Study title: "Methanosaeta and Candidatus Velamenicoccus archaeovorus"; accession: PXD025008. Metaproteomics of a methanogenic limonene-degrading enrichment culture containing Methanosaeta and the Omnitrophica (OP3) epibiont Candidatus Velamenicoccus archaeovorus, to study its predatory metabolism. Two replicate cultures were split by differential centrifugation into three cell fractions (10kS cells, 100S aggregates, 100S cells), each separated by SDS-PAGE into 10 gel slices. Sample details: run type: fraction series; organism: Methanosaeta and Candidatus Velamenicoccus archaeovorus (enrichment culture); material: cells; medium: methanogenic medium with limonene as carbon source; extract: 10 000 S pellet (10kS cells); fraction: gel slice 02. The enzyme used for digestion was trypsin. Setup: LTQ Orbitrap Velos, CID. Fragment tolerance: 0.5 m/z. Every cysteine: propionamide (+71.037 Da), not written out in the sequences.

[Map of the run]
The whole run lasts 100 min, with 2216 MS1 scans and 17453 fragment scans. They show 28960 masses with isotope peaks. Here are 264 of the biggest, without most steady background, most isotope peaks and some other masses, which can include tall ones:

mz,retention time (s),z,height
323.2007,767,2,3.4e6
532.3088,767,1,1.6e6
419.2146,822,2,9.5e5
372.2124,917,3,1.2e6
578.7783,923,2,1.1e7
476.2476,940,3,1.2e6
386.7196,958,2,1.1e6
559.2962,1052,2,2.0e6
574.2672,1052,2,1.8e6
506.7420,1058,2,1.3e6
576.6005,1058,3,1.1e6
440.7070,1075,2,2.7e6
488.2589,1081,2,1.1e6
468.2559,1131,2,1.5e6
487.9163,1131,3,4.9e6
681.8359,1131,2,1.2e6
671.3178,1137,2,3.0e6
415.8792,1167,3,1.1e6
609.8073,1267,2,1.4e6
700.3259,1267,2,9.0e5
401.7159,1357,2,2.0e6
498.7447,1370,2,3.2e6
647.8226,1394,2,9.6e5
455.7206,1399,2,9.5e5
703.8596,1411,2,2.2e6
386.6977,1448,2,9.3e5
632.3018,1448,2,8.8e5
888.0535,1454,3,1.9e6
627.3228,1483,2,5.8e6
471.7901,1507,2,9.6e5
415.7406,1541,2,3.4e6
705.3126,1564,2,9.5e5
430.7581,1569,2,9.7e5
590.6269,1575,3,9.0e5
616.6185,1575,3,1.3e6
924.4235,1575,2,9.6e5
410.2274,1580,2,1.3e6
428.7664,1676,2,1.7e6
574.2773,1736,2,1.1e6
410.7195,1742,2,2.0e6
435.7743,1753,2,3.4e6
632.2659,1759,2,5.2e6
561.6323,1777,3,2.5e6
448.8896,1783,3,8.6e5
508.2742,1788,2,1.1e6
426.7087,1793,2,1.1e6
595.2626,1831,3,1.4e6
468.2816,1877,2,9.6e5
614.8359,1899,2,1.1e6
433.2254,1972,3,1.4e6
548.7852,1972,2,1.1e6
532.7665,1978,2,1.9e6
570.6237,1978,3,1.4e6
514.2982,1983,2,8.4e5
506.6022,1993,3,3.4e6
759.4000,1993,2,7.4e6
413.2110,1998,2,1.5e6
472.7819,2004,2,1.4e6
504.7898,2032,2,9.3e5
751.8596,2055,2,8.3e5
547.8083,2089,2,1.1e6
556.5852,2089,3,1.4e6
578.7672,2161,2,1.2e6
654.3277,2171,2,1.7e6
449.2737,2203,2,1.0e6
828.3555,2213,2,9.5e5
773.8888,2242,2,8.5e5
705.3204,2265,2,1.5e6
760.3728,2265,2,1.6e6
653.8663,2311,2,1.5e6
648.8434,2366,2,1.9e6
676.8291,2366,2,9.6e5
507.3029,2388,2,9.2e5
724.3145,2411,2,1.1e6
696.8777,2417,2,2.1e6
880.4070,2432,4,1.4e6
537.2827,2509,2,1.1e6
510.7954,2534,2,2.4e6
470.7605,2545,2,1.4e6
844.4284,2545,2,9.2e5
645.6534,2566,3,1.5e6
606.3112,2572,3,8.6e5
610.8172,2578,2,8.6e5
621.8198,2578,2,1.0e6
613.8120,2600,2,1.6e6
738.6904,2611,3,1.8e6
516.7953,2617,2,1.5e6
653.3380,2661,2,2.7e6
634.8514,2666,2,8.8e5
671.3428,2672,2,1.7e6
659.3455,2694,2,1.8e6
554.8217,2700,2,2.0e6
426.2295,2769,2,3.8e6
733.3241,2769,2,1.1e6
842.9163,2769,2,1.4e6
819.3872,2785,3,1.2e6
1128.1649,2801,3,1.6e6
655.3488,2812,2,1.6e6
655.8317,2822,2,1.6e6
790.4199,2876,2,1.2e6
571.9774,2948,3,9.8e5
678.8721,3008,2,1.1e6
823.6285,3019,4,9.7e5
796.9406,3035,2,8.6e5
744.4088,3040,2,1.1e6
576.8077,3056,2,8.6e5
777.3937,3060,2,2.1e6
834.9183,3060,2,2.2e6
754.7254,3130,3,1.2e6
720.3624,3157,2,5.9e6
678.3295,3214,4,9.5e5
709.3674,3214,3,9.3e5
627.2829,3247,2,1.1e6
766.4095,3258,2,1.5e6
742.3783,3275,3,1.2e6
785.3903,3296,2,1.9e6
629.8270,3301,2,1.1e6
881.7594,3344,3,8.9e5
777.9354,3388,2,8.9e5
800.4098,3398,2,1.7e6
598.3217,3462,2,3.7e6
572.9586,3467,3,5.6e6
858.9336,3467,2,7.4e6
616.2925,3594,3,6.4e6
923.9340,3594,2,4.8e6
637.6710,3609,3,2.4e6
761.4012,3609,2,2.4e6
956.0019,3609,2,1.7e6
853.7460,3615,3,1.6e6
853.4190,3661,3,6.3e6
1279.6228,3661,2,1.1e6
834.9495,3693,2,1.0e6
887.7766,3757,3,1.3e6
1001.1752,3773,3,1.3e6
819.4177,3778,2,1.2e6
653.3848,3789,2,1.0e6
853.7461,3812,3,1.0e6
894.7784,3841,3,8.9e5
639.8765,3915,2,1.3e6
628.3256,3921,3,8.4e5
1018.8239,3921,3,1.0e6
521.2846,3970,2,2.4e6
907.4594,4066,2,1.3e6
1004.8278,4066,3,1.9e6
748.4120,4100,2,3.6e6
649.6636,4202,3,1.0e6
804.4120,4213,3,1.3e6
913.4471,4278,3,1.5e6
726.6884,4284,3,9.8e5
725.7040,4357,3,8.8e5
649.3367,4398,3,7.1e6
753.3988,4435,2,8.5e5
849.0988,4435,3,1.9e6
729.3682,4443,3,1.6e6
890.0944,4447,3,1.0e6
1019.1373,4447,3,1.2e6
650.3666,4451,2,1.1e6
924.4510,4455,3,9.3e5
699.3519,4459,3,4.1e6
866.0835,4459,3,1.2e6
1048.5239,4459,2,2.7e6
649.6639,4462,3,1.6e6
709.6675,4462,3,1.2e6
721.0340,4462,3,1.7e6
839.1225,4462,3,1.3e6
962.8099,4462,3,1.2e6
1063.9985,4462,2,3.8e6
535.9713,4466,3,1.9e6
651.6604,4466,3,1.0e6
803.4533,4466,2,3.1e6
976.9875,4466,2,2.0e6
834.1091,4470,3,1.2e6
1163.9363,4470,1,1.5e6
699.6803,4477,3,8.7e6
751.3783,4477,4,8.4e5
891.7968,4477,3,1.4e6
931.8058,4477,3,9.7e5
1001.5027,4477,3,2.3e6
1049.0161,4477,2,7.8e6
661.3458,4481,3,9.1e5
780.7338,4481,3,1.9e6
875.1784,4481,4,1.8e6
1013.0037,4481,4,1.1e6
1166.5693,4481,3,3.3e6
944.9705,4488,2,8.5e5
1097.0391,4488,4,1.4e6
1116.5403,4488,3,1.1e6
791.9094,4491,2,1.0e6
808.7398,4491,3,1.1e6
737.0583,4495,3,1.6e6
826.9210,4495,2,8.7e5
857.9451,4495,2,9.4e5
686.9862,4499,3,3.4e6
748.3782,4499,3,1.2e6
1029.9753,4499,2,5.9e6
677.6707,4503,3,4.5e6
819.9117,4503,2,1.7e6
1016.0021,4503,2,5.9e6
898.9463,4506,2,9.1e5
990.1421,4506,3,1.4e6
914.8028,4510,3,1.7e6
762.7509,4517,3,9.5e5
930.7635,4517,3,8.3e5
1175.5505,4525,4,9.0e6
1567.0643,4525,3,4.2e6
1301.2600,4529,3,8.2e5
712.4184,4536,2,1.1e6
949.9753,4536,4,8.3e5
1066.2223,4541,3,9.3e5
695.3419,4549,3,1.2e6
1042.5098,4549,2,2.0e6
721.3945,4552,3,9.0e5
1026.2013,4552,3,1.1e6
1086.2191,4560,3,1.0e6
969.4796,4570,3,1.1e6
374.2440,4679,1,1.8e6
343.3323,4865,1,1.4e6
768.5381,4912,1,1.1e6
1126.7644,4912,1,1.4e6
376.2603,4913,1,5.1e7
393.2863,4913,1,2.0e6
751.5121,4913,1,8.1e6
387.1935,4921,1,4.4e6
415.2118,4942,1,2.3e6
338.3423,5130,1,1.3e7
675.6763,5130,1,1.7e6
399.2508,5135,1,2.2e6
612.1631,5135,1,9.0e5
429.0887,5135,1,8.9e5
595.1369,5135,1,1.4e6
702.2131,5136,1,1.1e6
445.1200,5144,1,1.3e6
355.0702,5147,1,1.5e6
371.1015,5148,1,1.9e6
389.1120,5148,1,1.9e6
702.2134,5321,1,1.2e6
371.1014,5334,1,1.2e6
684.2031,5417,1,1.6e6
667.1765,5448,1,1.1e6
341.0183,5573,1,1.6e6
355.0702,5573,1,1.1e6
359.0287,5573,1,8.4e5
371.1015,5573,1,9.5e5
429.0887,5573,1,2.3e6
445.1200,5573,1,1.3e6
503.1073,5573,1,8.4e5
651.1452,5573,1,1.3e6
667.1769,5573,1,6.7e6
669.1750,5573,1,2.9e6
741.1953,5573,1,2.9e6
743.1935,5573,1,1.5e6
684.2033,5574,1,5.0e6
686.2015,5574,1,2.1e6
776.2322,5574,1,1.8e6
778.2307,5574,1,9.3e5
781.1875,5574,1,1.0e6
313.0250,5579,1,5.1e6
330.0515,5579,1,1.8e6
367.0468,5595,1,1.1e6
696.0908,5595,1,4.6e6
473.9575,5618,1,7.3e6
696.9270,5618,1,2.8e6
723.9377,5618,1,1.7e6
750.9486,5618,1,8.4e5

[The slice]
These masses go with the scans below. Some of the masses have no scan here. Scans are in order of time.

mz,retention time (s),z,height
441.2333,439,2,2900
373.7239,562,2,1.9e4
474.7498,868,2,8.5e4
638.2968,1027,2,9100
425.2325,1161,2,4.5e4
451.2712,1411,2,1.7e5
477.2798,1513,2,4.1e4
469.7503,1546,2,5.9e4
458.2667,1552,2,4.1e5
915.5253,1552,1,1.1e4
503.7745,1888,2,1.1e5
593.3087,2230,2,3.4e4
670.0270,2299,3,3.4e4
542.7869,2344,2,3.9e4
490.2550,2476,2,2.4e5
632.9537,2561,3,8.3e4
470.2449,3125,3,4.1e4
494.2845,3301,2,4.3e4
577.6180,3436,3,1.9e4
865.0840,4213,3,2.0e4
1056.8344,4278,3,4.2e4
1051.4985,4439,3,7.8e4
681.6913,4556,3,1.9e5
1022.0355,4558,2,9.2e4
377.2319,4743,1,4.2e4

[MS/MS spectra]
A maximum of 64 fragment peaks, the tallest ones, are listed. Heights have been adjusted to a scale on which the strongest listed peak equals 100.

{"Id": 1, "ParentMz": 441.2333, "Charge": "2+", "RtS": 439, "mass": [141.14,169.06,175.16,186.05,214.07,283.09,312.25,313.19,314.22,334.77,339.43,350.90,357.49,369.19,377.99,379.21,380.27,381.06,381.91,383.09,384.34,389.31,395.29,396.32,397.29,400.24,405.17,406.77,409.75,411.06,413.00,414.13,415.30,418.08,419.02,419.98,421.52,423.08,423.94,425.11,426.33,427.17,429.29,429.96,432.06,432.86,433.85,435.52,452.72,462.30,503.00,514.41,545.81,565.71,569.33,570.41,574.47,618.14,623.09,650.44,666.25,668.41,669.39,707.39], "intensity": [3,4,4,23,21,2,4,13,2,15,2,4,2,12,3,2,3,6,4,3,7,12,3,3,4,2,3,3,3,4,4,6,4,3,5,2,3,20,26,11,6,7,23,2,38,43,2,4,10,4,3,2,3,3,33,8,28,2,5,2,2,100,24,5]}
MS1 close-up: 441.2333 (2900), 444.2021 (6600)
Rank 1: NVVEAGHR
Posterior probability: 99%
Peak annotations:
- y1, 175.16
- a2, 186.05
- b2, 214.07
- y2, 312.25
- b3, 313.19
- y6^2+, 334.77
- y3, 369.19
- precursor-18^2+, 432.06
- y5, 569.33
- y6-18, 650.44
- y6, 668.41
- y6 M+1, 669.39
- b7, 707.39

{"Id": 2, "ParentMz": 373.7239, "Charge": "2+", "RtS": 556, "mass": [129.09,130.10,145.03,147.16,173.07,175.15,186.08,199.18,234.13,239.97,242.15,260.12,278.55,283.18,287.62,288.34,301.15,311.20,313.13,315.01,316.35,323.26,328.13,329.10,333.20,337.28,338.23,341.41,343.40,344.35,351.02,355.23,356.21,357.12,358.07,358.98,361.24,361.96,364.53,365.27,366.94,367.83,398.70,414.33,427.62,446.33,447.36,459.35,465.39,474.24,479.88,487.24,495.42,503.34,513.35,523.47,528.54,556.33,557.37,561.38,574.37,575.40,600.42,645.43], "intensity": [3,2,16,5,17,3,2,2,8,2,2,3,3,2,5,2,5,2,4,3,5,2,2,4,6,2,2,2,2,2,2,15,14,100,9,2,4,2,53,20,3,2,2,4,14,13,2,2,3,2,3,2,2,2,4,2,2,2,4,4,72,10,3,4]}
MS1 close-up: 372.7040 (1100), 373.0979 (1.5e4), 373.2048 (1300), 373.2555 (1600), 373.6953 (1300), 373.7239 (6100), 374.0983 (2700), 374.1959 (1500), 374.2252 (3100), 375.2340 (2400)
Rank 1: TAQLVSK
Posterior probability: 99%
Peak annotations:
- y1-18, 129.09
- a2, 145.03
- y1, 147.16
- b2, 173.07
- y2, 234.13
- b3, 301.15
- y3, 333.20
- precursor-18^2+, 364.53
- b4, 414.33
- y4, 446.33
- y4 M+1, 447.36
- b5, 513.35
- y5-17, 557.37
- y5, 574.37
- y5 M+1, 575.40
- b6, 600.42
- y6, 645.43

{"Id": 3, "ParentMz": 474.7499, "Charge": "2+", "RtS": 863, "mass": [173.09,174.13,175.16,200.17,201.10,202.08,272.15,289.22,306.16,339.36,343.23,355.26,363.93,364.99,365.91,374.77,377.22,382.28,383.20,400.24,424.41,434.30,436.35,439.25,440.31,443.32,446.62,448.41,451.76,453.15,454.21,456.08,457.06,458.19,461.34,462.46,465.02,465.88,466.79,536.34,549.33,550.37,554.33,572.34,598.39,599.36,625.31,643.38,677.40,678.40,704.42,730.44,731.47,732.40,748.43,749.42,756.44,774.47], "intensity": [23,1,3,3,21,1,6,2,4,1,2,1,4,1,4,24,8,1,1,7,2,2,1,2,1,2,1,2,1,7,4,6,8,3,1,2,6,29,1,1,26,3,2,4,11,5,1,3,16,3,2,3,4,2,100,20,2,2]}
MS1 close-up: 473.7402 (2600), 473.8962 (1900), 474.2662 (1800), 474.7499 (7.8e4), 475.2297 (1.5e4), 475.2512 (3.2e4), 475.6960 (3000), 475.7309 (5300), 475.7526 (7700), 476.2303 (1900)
Rank 1: TVAQATAMR
Posterior probability: 99%
Peak annotations:
- a2, 173.09
- y1, 175.16
- b2, 201.10
- b3, 272.15
- y2, 306.16
- y7^2+, 374.77
- y3, 377.22
- b4, 400.24
- y8^2+, 424.41
- precursor-18^2+, 465.88
- y5, 549.33
- y5 M+1, 550.37
- b6-18, 554.33
- b6, 572.34
- b7, 643.38
- y6, 677.40
- y6 M+1, 678.40
- y7-18, 730.44
- y7, 748.43
- y7 M+1, 749.42
- b8, 774.47

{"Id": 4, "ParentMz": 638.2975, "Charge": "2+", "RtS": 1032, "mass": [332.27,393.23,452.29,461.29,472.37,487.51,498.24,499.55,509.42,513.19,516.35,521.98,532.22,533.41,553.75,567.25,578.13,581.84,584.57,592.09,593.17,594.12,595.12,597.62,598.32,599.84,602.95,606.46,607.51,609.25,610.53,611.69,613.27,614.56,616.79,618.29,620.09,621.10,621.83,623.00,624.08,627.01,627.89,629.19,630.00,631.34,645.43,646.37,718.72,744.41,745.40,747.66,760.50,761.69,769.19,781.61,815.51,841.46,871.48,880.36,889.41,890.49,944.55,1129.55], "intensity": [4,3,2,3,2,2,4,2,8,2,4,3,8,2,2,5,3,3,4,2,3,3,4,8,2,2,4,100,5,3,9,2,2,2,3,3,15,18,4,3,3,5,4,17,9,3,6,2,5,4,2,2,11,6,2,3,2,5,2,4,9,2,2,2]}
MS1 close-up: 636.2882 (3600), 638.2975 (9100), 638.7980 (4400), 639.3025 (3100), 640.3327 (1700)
Rank 1: [Gln->pyro-Glu]-QM[Oxidation]KEDLAENAK
Posterior probability: 99%
Peak annotations:
- y3, 332.27
- y4, 461.29
- b4-18, 498.24
- y9^2+, 509.42
- b4, 516.35
- b5-18, 613.27
- precursor-18^2+, 629.19
- b5, 631.34
- y6, 645.43
- y6 M+1, 646.37
- b6, 744.41
- b6 M+1, 745.40
- y7, 760.50
- y7 M+1, 761.69
- b7, 815.51
- y8-18, 871.48
- y8, 889.41
- y8 M+1, 890.49
- b8, 944.55
- b10, 1129.55

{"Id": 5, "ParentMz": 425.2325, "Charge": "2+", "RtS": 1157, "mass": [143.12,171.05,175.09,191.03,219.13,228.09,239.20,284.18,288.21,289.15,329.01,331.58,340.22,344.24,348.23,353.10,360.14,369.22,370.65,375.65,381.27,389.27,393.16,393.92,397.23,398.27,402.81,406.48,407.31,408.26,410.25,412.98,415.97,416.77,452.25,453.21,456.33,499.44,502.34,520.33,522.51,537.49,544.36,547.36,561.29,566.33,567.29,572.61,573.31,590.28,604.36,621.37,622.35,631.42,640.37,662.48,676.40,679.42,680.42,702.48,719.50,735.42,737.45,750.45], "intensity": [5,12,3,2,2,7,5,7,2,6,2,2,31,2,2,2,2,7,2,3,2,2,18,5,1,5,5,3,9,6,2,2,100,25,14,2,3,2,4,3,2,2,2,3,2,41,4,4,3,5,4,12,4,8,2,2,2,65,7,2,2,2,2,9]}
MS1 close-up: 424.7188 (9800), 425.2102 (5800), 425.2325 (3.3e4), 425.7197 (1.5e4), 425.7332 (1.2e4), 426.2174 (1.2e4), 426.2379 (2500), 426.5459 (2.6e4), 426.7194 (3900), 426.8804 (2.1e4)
Rank 1: VAINYNR
Posterior probability: 99%
Peak annotations:
- a2, 143.12
- b2, 171.05
- y1, 175.09
- b3, 284.18
- y2, 289.15
- y5^2+, 340.22
- b4, 398.27
- precursor-18^2+, 415.97
- y3, 452.25
- y3 M+1, 453.21
- b5-17, 544.36
- b5, 561.29
- y4, 566.33
- y4 M+1, 567.29
- y5, 679.42
- y5 M+1, 680.42
- y6, 750.45

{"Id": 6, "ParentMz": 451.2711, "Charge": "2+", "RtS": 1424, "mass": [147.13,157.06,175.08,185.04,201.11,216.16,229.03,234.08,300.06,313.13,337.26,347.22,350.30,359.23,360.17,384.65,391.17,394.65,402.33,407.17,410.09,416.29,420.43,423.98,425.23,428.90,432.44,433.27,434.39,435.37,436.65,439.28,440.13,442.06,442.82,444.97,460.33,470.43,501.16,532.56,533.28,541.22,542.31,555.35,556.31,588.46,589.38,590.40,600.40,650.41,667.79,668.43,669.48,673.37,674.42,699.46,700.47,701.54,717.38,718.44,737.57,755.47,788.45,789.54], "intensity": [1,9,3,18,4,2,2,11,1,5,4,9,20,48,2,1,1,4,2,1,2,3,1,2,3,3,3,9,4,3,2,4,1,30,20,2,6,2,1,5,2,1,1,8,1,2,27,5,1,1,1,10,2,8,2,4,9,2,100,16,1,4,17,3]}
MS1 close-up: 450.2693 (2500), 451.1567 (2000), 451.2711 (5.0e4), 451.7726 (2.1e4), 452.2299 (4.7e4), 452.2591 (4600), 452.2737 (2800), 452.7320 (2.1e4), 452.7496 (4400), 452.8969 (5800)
Rank 1: LAQEIISK
Posterior probability: 99%
Peak annotations:
- a2, 157.06
- b2, 185.04
- y2, 234.08
- b3, 313.13
- y3, 347.22
- y6-18^2+, 350.30
- y6^2+, 359.23
- b4-17, 425.23
- precursor-18^2+, 442.06
- y4, 460.33
- b5, 555.35
- b5 M+1, 556.31
- y5, 589.38
- y5 M+1, 590.40
- b6, 668.43
- b6 M+1, 669.48
- y6-18, 699.46
- y6-17, 700.47
- y6-17 M+1, 701.54
- y6, 717.38
- y6 M+1, 718.44
- b7, 755.47
- y7, 788.45
- y7 M+1, 789.54

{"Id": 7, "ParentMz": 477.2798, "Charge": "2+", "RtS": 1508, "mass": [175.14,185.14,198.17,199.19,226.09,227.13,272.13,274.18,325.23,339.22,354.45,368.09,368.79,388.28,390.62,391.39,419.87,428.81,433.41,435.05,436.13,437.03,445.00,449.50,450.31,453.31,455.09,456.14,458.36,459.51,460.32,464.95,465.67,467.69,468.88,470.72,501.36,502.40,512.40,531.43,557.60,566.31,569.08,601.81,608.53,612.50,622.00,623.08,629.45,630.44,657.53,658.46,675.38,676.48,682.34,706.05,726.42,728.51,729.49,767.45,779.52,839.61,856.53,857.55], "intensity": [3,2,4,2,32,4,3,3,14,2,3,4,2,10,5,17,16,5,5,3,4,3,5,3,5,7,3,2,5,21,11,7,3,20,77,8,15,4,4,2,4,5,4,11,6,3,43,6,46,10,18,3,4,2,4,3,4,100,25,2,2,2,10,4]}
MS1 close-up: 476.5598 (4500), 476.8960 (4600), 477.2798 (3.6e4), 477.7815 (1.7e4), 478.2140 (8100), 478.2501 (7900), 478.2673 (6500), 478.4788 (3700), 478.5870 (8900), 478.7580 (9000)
Rank 1: PQVQLNVR
Posterior probability: 99%
Peak annotations:
- y1, 175.14
- a2, 198.17
- b2, 226.09
- y2, 274.18
- b3, 325.23
- y3, 388.28
- b4, 453.31
- y4, 501.36
- y4 M+1, 502.40
- b5, 566.31
- y5, 629.45
- y5 M+1, 630.44
- y6, 728.51
- y6 M+1, 729.49
- b7, 779.52
- y7-17, 839.61
- y7, 856.53
- y7 M+1, 857.55

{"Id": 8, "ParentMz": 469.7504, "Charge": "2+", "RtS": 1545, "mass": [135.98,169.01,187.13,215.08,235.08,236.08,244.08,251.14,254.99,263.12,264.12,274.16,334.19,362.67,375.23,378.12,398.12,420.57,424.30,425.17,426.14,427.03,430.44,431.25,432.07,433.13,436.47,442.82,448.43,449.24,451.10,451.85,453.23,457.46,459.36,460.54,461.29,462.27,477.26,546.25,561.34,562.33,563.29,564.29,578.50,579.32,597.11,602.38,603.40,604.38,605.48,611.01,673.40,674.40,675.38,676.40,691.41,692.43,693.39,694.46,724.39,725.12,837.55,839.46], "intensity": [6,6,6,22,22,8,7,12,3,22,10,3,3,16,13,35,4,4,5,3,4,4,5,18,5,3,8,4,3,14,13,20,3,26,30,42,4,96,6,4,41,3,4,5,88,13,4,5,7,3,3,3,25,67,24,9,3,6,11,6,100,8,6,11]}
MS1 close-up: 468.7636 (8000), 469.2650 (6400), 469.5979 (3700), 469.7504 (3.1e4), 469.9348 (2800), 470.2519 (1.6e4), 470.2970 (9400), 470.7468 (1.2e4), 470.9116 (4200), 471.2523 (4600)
Rank 1: VDYVSTVR
Posterior probability: 99%
Peak annotations:
- imm Y, 135.98
- a2, 187.13
- b2, 215.08
- y2, 274.16
- y6^2+, 362.67
- y3, 375.23
- b3, 378.12
- a4, 449.24
- precursor-18^2+, 460.54
- y4, 462.27
- b4, 477.26
- b5-18, 546.25
- y5, 561.34
- y5 M+1, 562.33
- b5, 564.29
- y6, 724.39
- y7, 839.46

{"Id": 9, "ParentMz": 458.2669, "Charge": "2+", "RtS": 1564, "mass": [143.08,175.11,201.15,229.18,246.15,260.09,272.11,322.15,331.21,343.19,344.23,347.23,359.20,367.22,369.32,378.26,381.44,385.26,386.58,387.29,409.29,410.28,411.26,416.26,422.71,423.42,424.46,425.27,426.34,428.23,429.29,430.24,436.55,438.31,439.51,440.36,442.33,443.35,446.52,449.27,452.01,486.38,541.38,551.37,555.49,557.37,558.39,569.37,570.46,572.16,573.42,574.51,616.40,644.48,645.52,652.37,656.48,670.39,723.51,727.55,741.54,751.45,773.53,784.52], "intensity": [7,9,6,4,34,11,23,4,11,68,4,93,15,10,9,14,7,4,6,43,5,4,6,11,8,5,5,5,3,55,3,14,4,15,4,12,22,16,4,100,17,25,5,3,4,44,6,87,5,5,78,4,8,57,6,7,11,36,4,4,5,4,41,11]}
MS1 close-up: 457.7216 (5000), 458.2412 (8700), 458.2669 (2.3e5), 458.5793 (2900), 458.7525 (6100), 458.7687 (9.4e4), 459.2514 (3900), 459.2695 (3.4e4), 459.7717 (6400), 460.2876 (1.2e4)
Rank 1: AAEAILTAR
Posterior probability: 99%
Peak annotations:
- b2, 143.08
- y1, 175.11
- y2-17, 229.18
- y2, 246.15
- b3, 272.11
- b4, 343.19
- y3, 347.23
- y7-18^2+, 378.26
- y7^2+, 387.29
- y8^2+, 422.71
- b5-18, 438.31
- y4-18, 442.33
- precursor-18^2+, 449.27
- a6, 541.38
- b6-18, 551.37
- b6, 569.37
- b6 M+1, 570.46
- y5, 573.42
- y5 M+1, 574.51
- y6, 644.48
- y6 M+1, 645.52
- b7-18, 652.37
- b7, 670.39
- b8-18, 723.51
- b8, 741.54
- y7, 773.53

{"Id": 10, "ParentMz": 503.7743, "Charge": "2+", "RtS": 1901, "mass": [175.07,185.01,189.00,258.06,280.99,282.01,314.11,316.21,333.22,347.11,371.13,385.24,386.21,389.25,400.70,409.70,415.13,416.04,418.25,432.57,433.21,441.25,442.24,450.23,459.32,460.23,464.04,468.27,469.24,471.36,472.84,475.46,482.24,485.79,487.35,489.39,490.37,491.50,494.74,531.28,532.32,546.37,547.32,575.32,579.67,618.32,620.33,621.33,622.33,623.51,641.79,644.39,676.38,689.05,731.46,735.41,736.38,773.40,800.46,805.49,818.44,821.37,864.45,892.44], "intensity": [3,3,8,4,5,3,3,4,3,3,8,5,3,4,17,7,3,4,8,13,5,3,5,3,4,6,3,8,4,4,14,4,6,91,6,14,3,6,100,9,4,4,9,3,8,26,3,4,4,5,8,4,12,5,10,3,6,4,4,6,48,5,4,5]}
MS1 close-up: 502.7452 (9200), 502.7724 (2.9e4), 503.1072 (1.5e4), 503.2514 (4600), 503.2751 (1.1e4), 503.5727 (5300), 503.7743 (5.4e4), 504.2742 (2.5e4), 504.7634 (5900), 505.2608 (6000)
Rank 1: STSLADVVSK
Posterior probability: 99%
Peak annotations:
- b2, 189.00
- b3-18, 258.06
- y3-17, 316.21
- y3, 333.22
- b4-18, 371.13
- b4, 389.25
- y8-18^2+, 400.70
- b5-18, 442.24
- b5, 460.23
- precursor-18^2+, 494.74
- y5, 547.32
- b6, 575.32
- y6, 618.32
- y7, 731.46
- b8, 773.40
- y8-18, 800.46
- y8, 818.44

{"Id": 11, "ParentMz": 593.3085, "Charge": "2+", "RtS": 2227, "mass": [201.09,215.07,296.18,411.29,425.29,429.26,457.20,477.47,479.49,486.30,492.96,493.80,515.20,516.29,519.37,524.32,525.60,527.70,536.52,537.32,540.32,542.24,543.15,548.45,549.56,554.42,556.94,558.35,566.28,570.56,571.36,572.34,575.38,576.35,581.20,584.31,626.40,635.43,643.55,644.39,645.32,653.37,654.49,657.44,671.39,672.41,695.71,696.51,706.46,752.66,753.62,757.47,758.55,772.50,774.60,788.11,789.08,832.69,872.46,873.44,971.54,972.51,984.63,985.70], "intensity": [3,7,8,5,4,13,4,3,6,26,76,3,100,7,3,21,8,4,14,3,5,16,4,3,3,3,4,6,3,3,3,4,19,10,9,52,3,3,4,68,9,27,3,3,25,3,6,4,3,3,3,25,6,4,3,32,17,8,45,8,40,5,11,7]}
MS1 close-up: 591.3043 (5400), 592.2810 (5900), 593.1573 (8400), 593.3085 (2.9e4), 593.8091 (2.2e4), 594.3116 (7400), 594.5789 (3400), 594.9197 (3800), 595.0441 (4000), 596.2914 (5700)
Rank 1: LTVDLEPNER
Posterior probability: 99%
Peak annotations:
- b3-18, 296.18
- b4-18, 411.29
- b4, 429.26
- y8^2+, 486.30
- y4, 515.20
- y4 M+1, 516.29
- b5-18, 524.32
- b5, 542.24
- b5 M+1, 543.15
- precursor-18^2+, 584.31
- y5-18, 626.40
- y5, 644.39
- y5 M+1, 645.32
- b6-18, 653.37
- b6-18 M+1, 654.49
- b6, 671.39
- b6 M+1, 672.41
- y6, 757.47
- y6 M+1, 758.55
- y7, 872.46
- y7 M+1, 873.44
- y8, 971.54
- y8 M+1, 972.51

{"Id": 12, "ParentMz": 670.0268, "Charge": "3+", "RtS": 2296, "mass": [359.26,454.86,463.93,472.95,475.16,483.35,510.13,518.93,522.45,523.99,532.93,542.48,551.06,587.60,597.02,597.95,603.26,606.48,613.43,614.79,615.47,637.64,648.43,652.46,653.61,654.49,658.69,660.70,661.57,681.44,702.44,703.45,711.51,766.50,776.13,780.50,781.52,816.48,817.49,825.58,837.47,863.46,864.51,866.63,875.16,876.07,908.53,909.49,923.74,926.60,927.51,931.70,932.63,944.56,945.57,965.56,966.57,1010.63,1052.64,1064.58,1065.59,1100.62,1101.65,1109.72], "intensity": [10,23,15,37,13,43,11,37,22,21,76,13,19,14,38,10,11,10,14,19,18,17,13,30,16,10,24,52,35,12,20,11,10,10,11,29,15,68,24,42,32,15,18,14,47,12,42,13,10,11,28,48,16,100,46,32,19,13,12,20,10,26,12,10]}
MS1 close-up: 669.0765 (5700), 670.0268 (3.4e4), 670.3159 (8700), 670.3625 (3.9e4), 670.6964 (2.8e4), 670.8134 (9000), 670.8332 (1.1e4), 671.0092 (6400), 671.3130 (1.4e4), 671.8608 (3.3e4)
Rank 1: VTHITEVQGVQNDEVVLK
Posterior probability: 99%
Peak annotations:
- y3, 359.26
- b8^2+, 454.86
- y8^2+, 472.95
- b9^2+, 483.35
- y9^2+, 522.45
- b10-18^2+, 523.99
- b10^2+, 532.93
- y10^2+, 551.06
- b11^2+, 597.02
- y11^2+, 614.79
- b6, 681.44
- y6, 702.44
- y6 M+1, 703.45
- b13^2+, 711.51
- b14^2+, 776.13
- b7, 780.50
- b7 M+1, 781.52
- y7, 816.48
- y7 M+1, 817.49
- b15^2+, 825.58
- b16^2+, 875.16
- b8, 908.53
- b8 M+1, 909.49
- y8-17, 927.51
- b17^2+, 931.70
- y8, 944.56
- y8 M+1, 945.57
- b9, 965.56
- b9 M+1, 966.57
- b10, 1064.58
- b10 M+1, 1065.59
- y10, 1100.62
- y10 M+1, 1101.65

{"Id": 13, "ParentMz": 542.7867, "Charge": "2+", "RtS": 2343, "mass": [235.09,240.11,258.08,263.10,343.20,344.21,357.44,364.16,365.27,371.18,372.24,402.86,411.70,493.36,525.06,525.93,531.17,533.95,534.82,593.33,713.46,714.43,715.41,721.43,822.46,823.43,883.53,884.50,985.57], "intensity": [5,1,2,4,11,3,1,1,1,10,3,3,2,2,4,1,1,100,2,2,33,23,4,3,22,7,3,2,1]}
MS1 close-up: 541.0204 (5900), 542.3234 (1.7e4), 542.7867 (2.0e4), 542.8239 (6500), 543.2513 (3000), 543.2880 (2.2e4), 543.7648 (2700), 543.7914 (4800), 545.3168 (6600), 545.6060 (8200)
Rank 1: VYTQDLFAK
Posterior probability: 99%
Peak annotations:
- a2, 235.09
- b2, 263.10
- b3, 364.16
- y7-18^2+, 402.86
- precursor-18^2+, 533.95
- y6, 721.43
- y7, 822.46
- y7 M+1, 823.43

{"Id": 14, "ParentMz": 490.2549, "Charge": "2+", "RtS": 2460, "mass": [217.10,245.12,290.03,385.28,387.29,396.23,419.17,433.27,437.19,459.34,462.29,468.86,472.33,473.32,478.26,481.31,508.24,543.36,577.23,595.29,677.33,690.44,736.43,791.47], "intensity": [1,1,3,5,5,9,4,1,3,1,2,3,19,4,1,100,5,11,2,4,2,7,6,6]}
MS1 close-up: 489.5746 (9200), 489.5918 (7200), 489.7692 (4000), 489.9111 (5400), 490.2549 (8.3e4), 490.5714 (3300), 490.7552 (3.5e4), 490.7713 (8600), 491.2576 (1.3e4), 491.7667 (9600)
Rank 1: GMTFASPLR
Posterior probability: 99%
Peak annotations:
- b3, 290.03
- y3, 385.28
- y7-18^2+, 387.29
- y7^2+, 396.23
- b4-18, 419.17
- b4, 437.19
- y4, 472.33
- y4 M+1, 473.32
- precursor-18^2+, 481.31
- b5, 508.24
- y5, 543.36
- b6-18, 577.23
- b6, 595.29
- y6, 690.44
- y7, 791.47

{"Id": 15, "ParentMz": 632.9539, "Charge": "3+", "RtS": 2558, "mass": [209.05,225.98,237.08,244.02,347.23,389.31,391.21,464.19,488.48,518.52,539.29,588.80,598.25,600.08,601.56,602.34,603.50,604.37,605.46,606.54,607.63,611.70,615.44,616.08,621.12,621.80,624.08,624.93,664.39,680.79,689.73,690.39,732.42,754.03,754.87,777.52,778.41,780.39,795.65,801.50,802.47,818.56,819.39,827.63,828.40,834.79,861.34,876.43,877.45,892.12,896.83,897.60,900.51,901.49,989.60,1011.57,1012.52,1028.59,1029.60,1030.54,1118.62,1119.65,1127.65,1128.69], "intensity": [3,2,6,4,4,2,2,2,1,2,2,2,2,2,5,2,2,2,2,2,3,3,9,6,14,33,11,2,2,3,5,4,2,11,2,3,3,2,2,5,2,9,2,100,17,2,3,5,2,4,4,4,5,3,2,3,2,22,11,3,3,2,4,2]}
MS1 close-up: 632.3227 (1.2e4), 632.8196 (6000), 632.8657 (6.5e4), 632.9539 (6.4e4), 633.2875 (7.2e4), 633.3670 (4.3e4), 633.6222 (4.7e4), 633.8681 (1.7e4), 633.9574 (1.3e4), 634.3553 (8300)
Rank 1: NEFKPGM[Oxidation]TDEQFFYK
Posterior probability: 99%
Peak annotations:
- b2-18, 225.98
- b2, 244.02
- b3, 391.21
- b5, 616.08
- y11^2+, 689.73
- y12^2+, 754.03
- y13-18^2+, 818.56
- y13^2+, 827.63
- y6, 861.34
- y14^2+, 892.12

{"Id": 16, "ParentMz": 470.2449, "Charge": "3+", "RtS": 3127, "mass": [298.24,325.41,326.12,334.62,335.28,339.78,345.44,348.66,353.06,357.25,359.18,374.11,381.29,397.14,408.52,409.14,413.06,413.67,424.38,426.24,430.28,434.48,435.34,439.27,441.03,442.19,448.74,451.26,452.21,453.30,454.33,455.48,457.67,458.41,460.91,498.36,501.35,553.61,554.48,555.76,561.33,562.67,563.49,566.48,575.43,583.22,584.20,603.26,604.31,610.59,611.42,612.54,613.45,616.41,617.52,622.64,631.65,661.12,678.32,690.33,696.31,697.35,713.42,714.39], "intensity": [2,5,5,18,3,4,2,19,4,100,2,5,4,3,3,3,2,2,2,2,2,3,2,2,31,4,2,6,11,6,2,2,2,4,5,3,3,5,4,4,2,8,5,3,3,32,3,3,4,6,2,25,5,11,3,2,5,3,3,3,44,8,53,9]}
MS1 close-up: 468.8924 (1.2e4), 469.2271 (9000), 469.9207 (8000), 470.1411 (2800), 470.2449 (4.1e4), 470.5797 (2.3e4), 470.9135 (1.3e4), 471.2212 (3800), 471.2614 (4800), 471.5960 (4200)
Rank 1: HSWGDLPDAGLIK
Posterior probability: 99%
Peak annotations:
- y7^2+, 357.25
- y4, 430.28
- y5, 501.35
- b5, 583.22
- b5 M+1, 584.20
- y6, 616.41
- y6 M+1, 617.52
- b6, 696.31
- b6 M+1, 697.35
- y7, 713.42
- y7 M+1, 714.39

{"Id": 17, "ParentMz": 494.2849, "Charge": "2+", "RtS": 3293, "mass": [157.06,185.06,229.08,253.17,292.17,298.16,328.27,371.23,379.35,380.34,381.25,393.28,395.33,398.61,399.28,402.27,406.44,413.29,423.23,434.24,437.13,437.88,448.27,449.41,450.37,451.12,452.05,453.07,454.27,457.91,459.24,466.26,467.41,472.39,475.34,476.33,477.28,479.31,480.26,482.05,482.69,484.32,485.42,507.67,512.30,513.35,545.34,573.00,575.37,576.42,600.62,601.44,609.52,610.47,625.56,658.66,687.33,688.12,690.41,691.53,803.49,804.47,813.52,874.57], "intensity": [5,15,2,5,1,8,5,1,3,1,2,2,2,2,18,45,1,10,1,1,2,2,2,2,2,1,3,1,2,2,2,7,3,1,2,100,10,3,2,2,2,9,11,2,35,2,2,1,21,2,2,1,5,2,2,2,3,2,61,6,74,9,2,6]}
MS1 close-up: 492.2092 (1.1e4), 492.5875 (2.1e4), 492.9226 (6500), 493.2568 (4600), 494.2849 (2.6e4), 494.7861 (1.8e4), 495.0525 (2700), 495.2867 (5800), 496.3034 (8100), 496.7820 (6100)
Rank 1: LAIDVPGFR
Posterior probability: 99%
Peak annotations:
- b2, 185.06
- b3, 298.16
- y3, 379.35
- b4-18, 395.33
- y7^2+, 402.27
- b4, 413.29
- y8^2+, 437.88
- y4, 476.33
- y4 M+1, 477.28
- a5, 484.32
- precursor-18^2+, 485.42
- b5, 512.30
- b5 M+1, 513.35
- y5, 575.37
- y5 M+1, 576.42
- b6, 609.52
- b6 M+1, 610.47
- y6, 690.41
- y6 M+1, 691.53
- y7, 803.49
- y7 M+1, 804.47
- y8, 874.57

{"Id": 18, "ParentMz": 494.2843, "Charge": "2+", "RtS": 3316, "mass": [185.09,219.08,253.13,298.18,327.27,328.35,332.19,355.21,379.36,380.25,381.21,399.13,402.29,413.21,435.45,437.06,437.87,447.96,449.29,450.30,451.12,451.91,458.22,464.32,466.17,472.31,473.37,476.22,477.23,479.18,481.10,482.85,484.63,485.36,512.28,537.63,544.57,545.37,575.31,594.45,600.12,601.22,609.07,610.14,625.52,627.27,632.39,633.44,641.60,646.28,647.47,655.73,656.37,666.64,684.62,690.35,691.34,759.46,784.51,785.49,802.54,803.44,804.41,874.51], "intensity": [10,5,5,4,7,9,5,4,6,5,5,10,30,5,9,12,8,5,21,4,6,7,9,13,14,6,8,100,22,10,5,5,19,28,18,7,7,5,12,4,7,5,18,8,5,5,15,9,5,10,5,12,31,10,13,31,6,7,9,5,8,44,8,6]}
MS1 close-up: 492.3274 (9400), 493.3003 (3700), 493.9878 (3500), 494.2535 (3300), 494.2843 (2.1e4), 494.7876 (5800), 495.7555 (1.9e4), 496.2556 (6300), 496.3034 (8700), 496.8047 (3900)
Same precursor as scan 17 and at about the same time. The peaks in common include that scan's b4, b5, y4, y5, y6, y7, y7^2+ and y8.
Rank 1: LAIDVPGFR
Posterior probability: 99%
Peak annotations:
- b2, 185.09
- b3, 298.18
- y7^2+, 402.29
- b4, 413.21
- y4-18, 458.22
- y4, 476.22
- y4 M+1, 477.23
- precursor-18^2+, 485.36
- b5, 512.28
- y5, 575.31
- y6, 690.35
- y6 M+1, 691.34
- y7, 803.44
- y7 M+1, 804.41
- y8, 874.51

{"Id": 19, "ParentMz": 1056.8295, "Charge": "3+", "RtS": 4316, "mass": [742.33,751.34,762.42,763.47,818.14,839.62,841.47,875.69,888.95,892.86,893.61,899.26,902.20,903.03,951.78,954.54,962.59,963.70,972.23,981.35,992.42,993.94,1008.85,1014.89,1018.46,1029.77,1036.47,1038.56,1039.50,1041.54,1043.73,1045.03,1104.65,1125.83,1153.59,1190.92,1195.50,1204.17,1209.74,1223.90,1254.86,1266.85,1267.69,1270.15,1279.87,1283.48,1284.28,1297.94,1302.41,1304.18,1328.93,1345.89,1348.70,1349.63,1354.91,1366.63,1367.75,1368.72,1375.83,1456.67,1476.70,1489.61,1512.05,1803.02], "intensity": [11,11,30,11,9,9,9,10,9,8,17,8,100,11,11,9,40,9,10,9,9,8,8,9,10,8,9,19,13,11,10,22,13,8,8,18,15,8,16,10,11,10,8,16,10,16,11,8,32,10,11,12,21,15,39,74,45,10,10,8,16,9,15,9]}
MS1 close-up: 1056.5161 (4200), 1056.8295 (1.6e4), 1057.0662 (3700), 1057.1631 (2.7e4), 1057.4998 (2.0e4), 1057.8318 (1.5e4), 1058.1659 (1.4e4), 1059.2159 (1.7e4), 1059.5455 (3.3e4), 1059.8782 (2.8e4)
Rank 1: M[Oxidation]EDVIFN[Deamidated]GTENVPAQNMAEVSLTISNEAK
Posterior probability: 80%
Also possible: M[Oxidation]EDVIFNGTEN[Deamidated]VPAQNMAEVSLTISNEAK (10%)
Peak annotations (first sequence):
- b6, 751.34
- y7, 762.42
- y7 M+1, 763.47
- y15^2+, 818.14
- b16^2+, 888.95
- y17^2+, 902.20
- y18^2+, 951.78
- b17^2+, 954.54
- y9, 962.59
- y9 M+1, 963.70
- y19^2+, 1008.85
- b10, 1153.59
- b22^2+, 1204.17
- y23^2+, 1209.74
- b23^2+, 1254.86
- y24^2+, 1283.48
- b24-18^2+, 1302.41
- b25-18^2+, 1345.89
- b12-18, 1348.70
- b25^2+, 1354.91
- b12, 1366.63
- b12 M+1, 1367.75
- y17, 1803.02

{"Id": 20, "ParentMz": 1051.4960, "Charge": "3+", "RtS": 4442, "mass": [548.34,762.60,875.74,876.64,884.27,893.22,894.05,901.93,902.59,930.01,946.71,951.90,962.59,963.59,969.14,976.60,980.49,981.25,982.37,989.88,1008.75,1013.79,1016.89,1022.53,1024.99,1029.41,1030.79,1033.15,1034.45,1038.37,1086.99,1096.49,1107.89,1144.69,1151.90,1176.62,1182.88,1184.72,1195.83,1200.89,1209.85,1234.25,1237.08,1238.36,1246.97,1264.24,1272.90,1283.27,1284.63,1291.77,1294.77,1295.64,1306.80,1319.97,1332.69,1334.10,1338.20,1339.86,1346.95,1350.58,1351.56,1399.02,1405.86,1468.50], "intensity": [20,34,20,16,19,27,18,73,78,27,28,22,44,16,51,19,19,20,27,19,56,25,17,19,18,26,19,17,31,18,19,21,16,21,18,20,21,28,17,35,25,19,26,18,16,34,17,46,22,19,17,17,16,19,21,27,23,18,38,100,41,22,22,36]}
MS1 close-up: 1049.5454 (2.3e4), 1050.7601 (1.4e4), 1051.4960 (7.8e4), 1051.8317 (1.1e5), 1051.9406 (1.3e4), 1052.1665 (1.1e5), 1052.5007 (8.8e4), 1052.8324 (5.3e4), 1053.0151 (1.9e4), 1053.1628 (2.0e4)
Rank 1: MEDVIFN[Deamidated]GTENVPAQNMAEVSLTISNEAK
Posterior probability: 65%
Also possible: MEDVIFNGTEN[Deamidated]VPAQNMAEVSLTISNEAK (15%)
Peak annotations (first sequence):
- y5, 548.34
- y7, 762.60
- y8, 875.74
- y17^2+, 901.93
- b17^2+, 946.71
- y18^2+, 951.90
- y9, 962.59
- y9 M+1, 963.59
- b18^2+, 982.37
- y19^2+, 1008.75
- y23^2+, 1209.85
- b23^2+, 1246.97
- y24^2+, 1283.27
- b12-18, 1332.69
- y25^2+, 1339.86
- b25^2+, 1346.95
- b12, 1350.58
- b12 M+1, 1351.56
- b27^2+, 1468.50

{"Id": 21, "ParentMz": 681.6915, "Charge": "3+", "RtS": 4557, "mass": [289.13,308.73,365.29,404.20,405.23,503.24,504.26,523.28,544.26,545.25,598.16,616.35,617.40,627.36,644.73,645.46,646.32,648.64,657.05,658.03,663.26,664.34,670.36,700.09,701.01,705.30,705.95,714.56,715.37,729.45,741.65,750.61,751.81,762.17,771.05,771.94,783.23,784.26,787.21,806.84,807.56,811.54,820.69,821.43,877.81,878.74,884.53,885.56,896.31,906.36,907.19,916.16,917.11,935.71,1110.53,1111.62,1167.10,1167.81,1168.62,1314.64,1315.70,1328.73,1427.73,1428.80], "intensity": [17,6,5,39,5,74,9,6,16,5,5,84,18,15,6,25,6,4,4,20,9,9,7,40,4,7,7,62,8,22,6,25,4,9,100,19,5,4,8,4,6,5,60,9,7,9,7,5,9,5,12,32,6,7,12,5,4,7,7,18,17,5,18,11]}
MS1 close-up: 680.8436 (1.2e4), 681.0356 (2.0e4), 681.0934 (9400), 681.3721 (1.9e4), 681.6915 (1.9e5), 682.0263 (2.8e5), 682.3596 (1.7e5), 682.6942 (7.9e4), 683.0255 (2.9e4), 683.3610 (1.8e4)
Rank 1: IVSMLTPFYDFIIVDGGR
Posterior probability: 99%
Peak annotations:
- y3, 289.13
- y6^2+, 308.73
- y7^2+, 365.29
- y4, 404.20
- y4 M+1, 405.23
- y5, 503.24
- y5 M+1, 504.26
- b5, 544.26
- b5 M+1, 545.25
- y6, 616.35
- b6-18, 627.36
- b6, 645.46
- b6 M+1, 646.32
- b11^2+, 658.03
- y12^2+, 700.09
- b12^2+, 714.56
- y7, 729.45
- y13^2+, 750.61
- b13-18^2+, 762.17
- b13^2+, 771.05
- y14^2+, 806.84
- b14-18^2+, 811.54
- b14^2+, 820.69
- y16^2+, 916.16
- b11, 1314.64
- b11 M+1, 1315.70
- b12, 1427.73
- b12 M+1, 1428.80

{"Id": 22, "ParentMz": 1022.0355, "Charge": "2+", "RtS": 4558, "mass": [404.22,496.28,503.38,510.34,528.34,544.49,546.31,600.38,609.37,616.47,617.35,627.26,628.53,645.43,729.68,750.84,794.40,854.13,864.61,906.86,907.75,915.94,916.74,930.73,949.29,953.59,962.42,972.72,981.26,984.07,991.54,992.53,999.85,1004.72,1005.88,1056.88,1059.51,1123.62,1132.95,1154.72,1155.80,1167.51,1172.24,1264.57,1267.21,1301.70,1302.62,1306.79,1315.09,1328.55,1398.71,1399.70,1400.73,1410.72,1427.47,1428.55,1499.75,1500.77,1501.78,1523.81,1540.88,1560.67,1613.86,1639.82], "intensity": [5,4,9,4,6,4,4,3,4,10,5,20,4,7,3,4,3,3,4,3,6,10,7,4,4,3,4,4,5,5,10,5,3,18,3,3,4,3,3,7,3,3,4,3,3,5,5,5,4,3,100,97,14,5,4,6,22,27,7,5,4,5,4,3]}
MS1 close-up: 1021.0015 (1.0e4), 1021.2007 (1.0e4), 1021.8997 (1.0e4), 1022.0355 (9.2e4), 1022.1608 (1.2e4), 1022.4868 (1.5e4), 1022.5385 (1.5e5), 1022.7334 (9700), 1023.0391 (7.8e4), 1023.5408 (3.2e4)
The same neutral mass as scan 21, at another charge and at about the same time. Shared peaks include that scan's b5, b6, y4, y5, y6 and y16^2+.
Rank 1: IVSMLTPFYDFIIVDGGR
Posterior probability: 99%
Peak annotations:
- y4, 404.22
- y9^2+, 496.28
- y5, 503.38
- b5, 544.49
- y6, 616.47
- b6-18, 627.26
- b6, 645.43
- y16^2+, 915.94
- y9, 991.54
- y9 M+1, 992.53
- y10, 1154.72
- y10 M+1, 1155.80
- b10, 1167.51
- y11, 1301.70
- y11 M+1, 1302.62
- y12, 1398.71
- y12 M+1, 1399.70
- y13, 1499.75
- b13, 1540.88
- b14, 1639.82

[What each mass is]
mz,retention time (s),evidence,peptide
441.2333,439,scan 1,NVVEAGHR
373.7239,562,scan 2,TAQLVSK
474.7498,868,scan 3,TVAQATAMR
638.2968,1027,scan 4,[Gln->pyro-Glu]-QM[Oxidation]KEDLAENAK
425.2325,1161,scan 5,VAINYNR
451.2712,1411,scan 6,LAQEIISK
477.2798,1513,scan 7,PQVQLNVR
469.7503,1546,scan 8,VDYVSTVR
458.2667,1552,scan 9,AAEAILTAR
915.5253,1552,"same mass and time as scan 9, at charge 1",AAEAILTAR
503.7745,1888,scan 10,STSLADVVSK
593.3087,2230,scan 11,LTVDLEPNER
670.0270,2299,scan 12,VTHITEVQGVQNDEVVLK
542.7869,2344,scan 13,VYTQDLFAK
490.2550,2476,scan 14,GMTFASPLR
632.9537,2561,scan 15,NEFKPGM[Oxidation]TDEQFFYK
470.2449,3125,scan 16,HSWGDLPDAGLIK
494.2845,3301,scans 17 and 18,LAIDVPGFR
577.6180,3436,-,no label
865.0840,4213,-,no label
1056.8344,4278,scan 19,M[Oxidation]EDVIFN[Deamidated]GTENVPAQNMAEVSLTISNEAK (site uncertain)
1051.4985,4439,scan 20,MEDVIFN[Deamidated]GTENVPAQNMAEVSLTISNEAK (uncertain)
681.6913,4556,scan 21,IVSMLTPFYDFIIVDGGR
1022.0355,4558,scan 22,IVSMLTPFYDFIIVDGGR
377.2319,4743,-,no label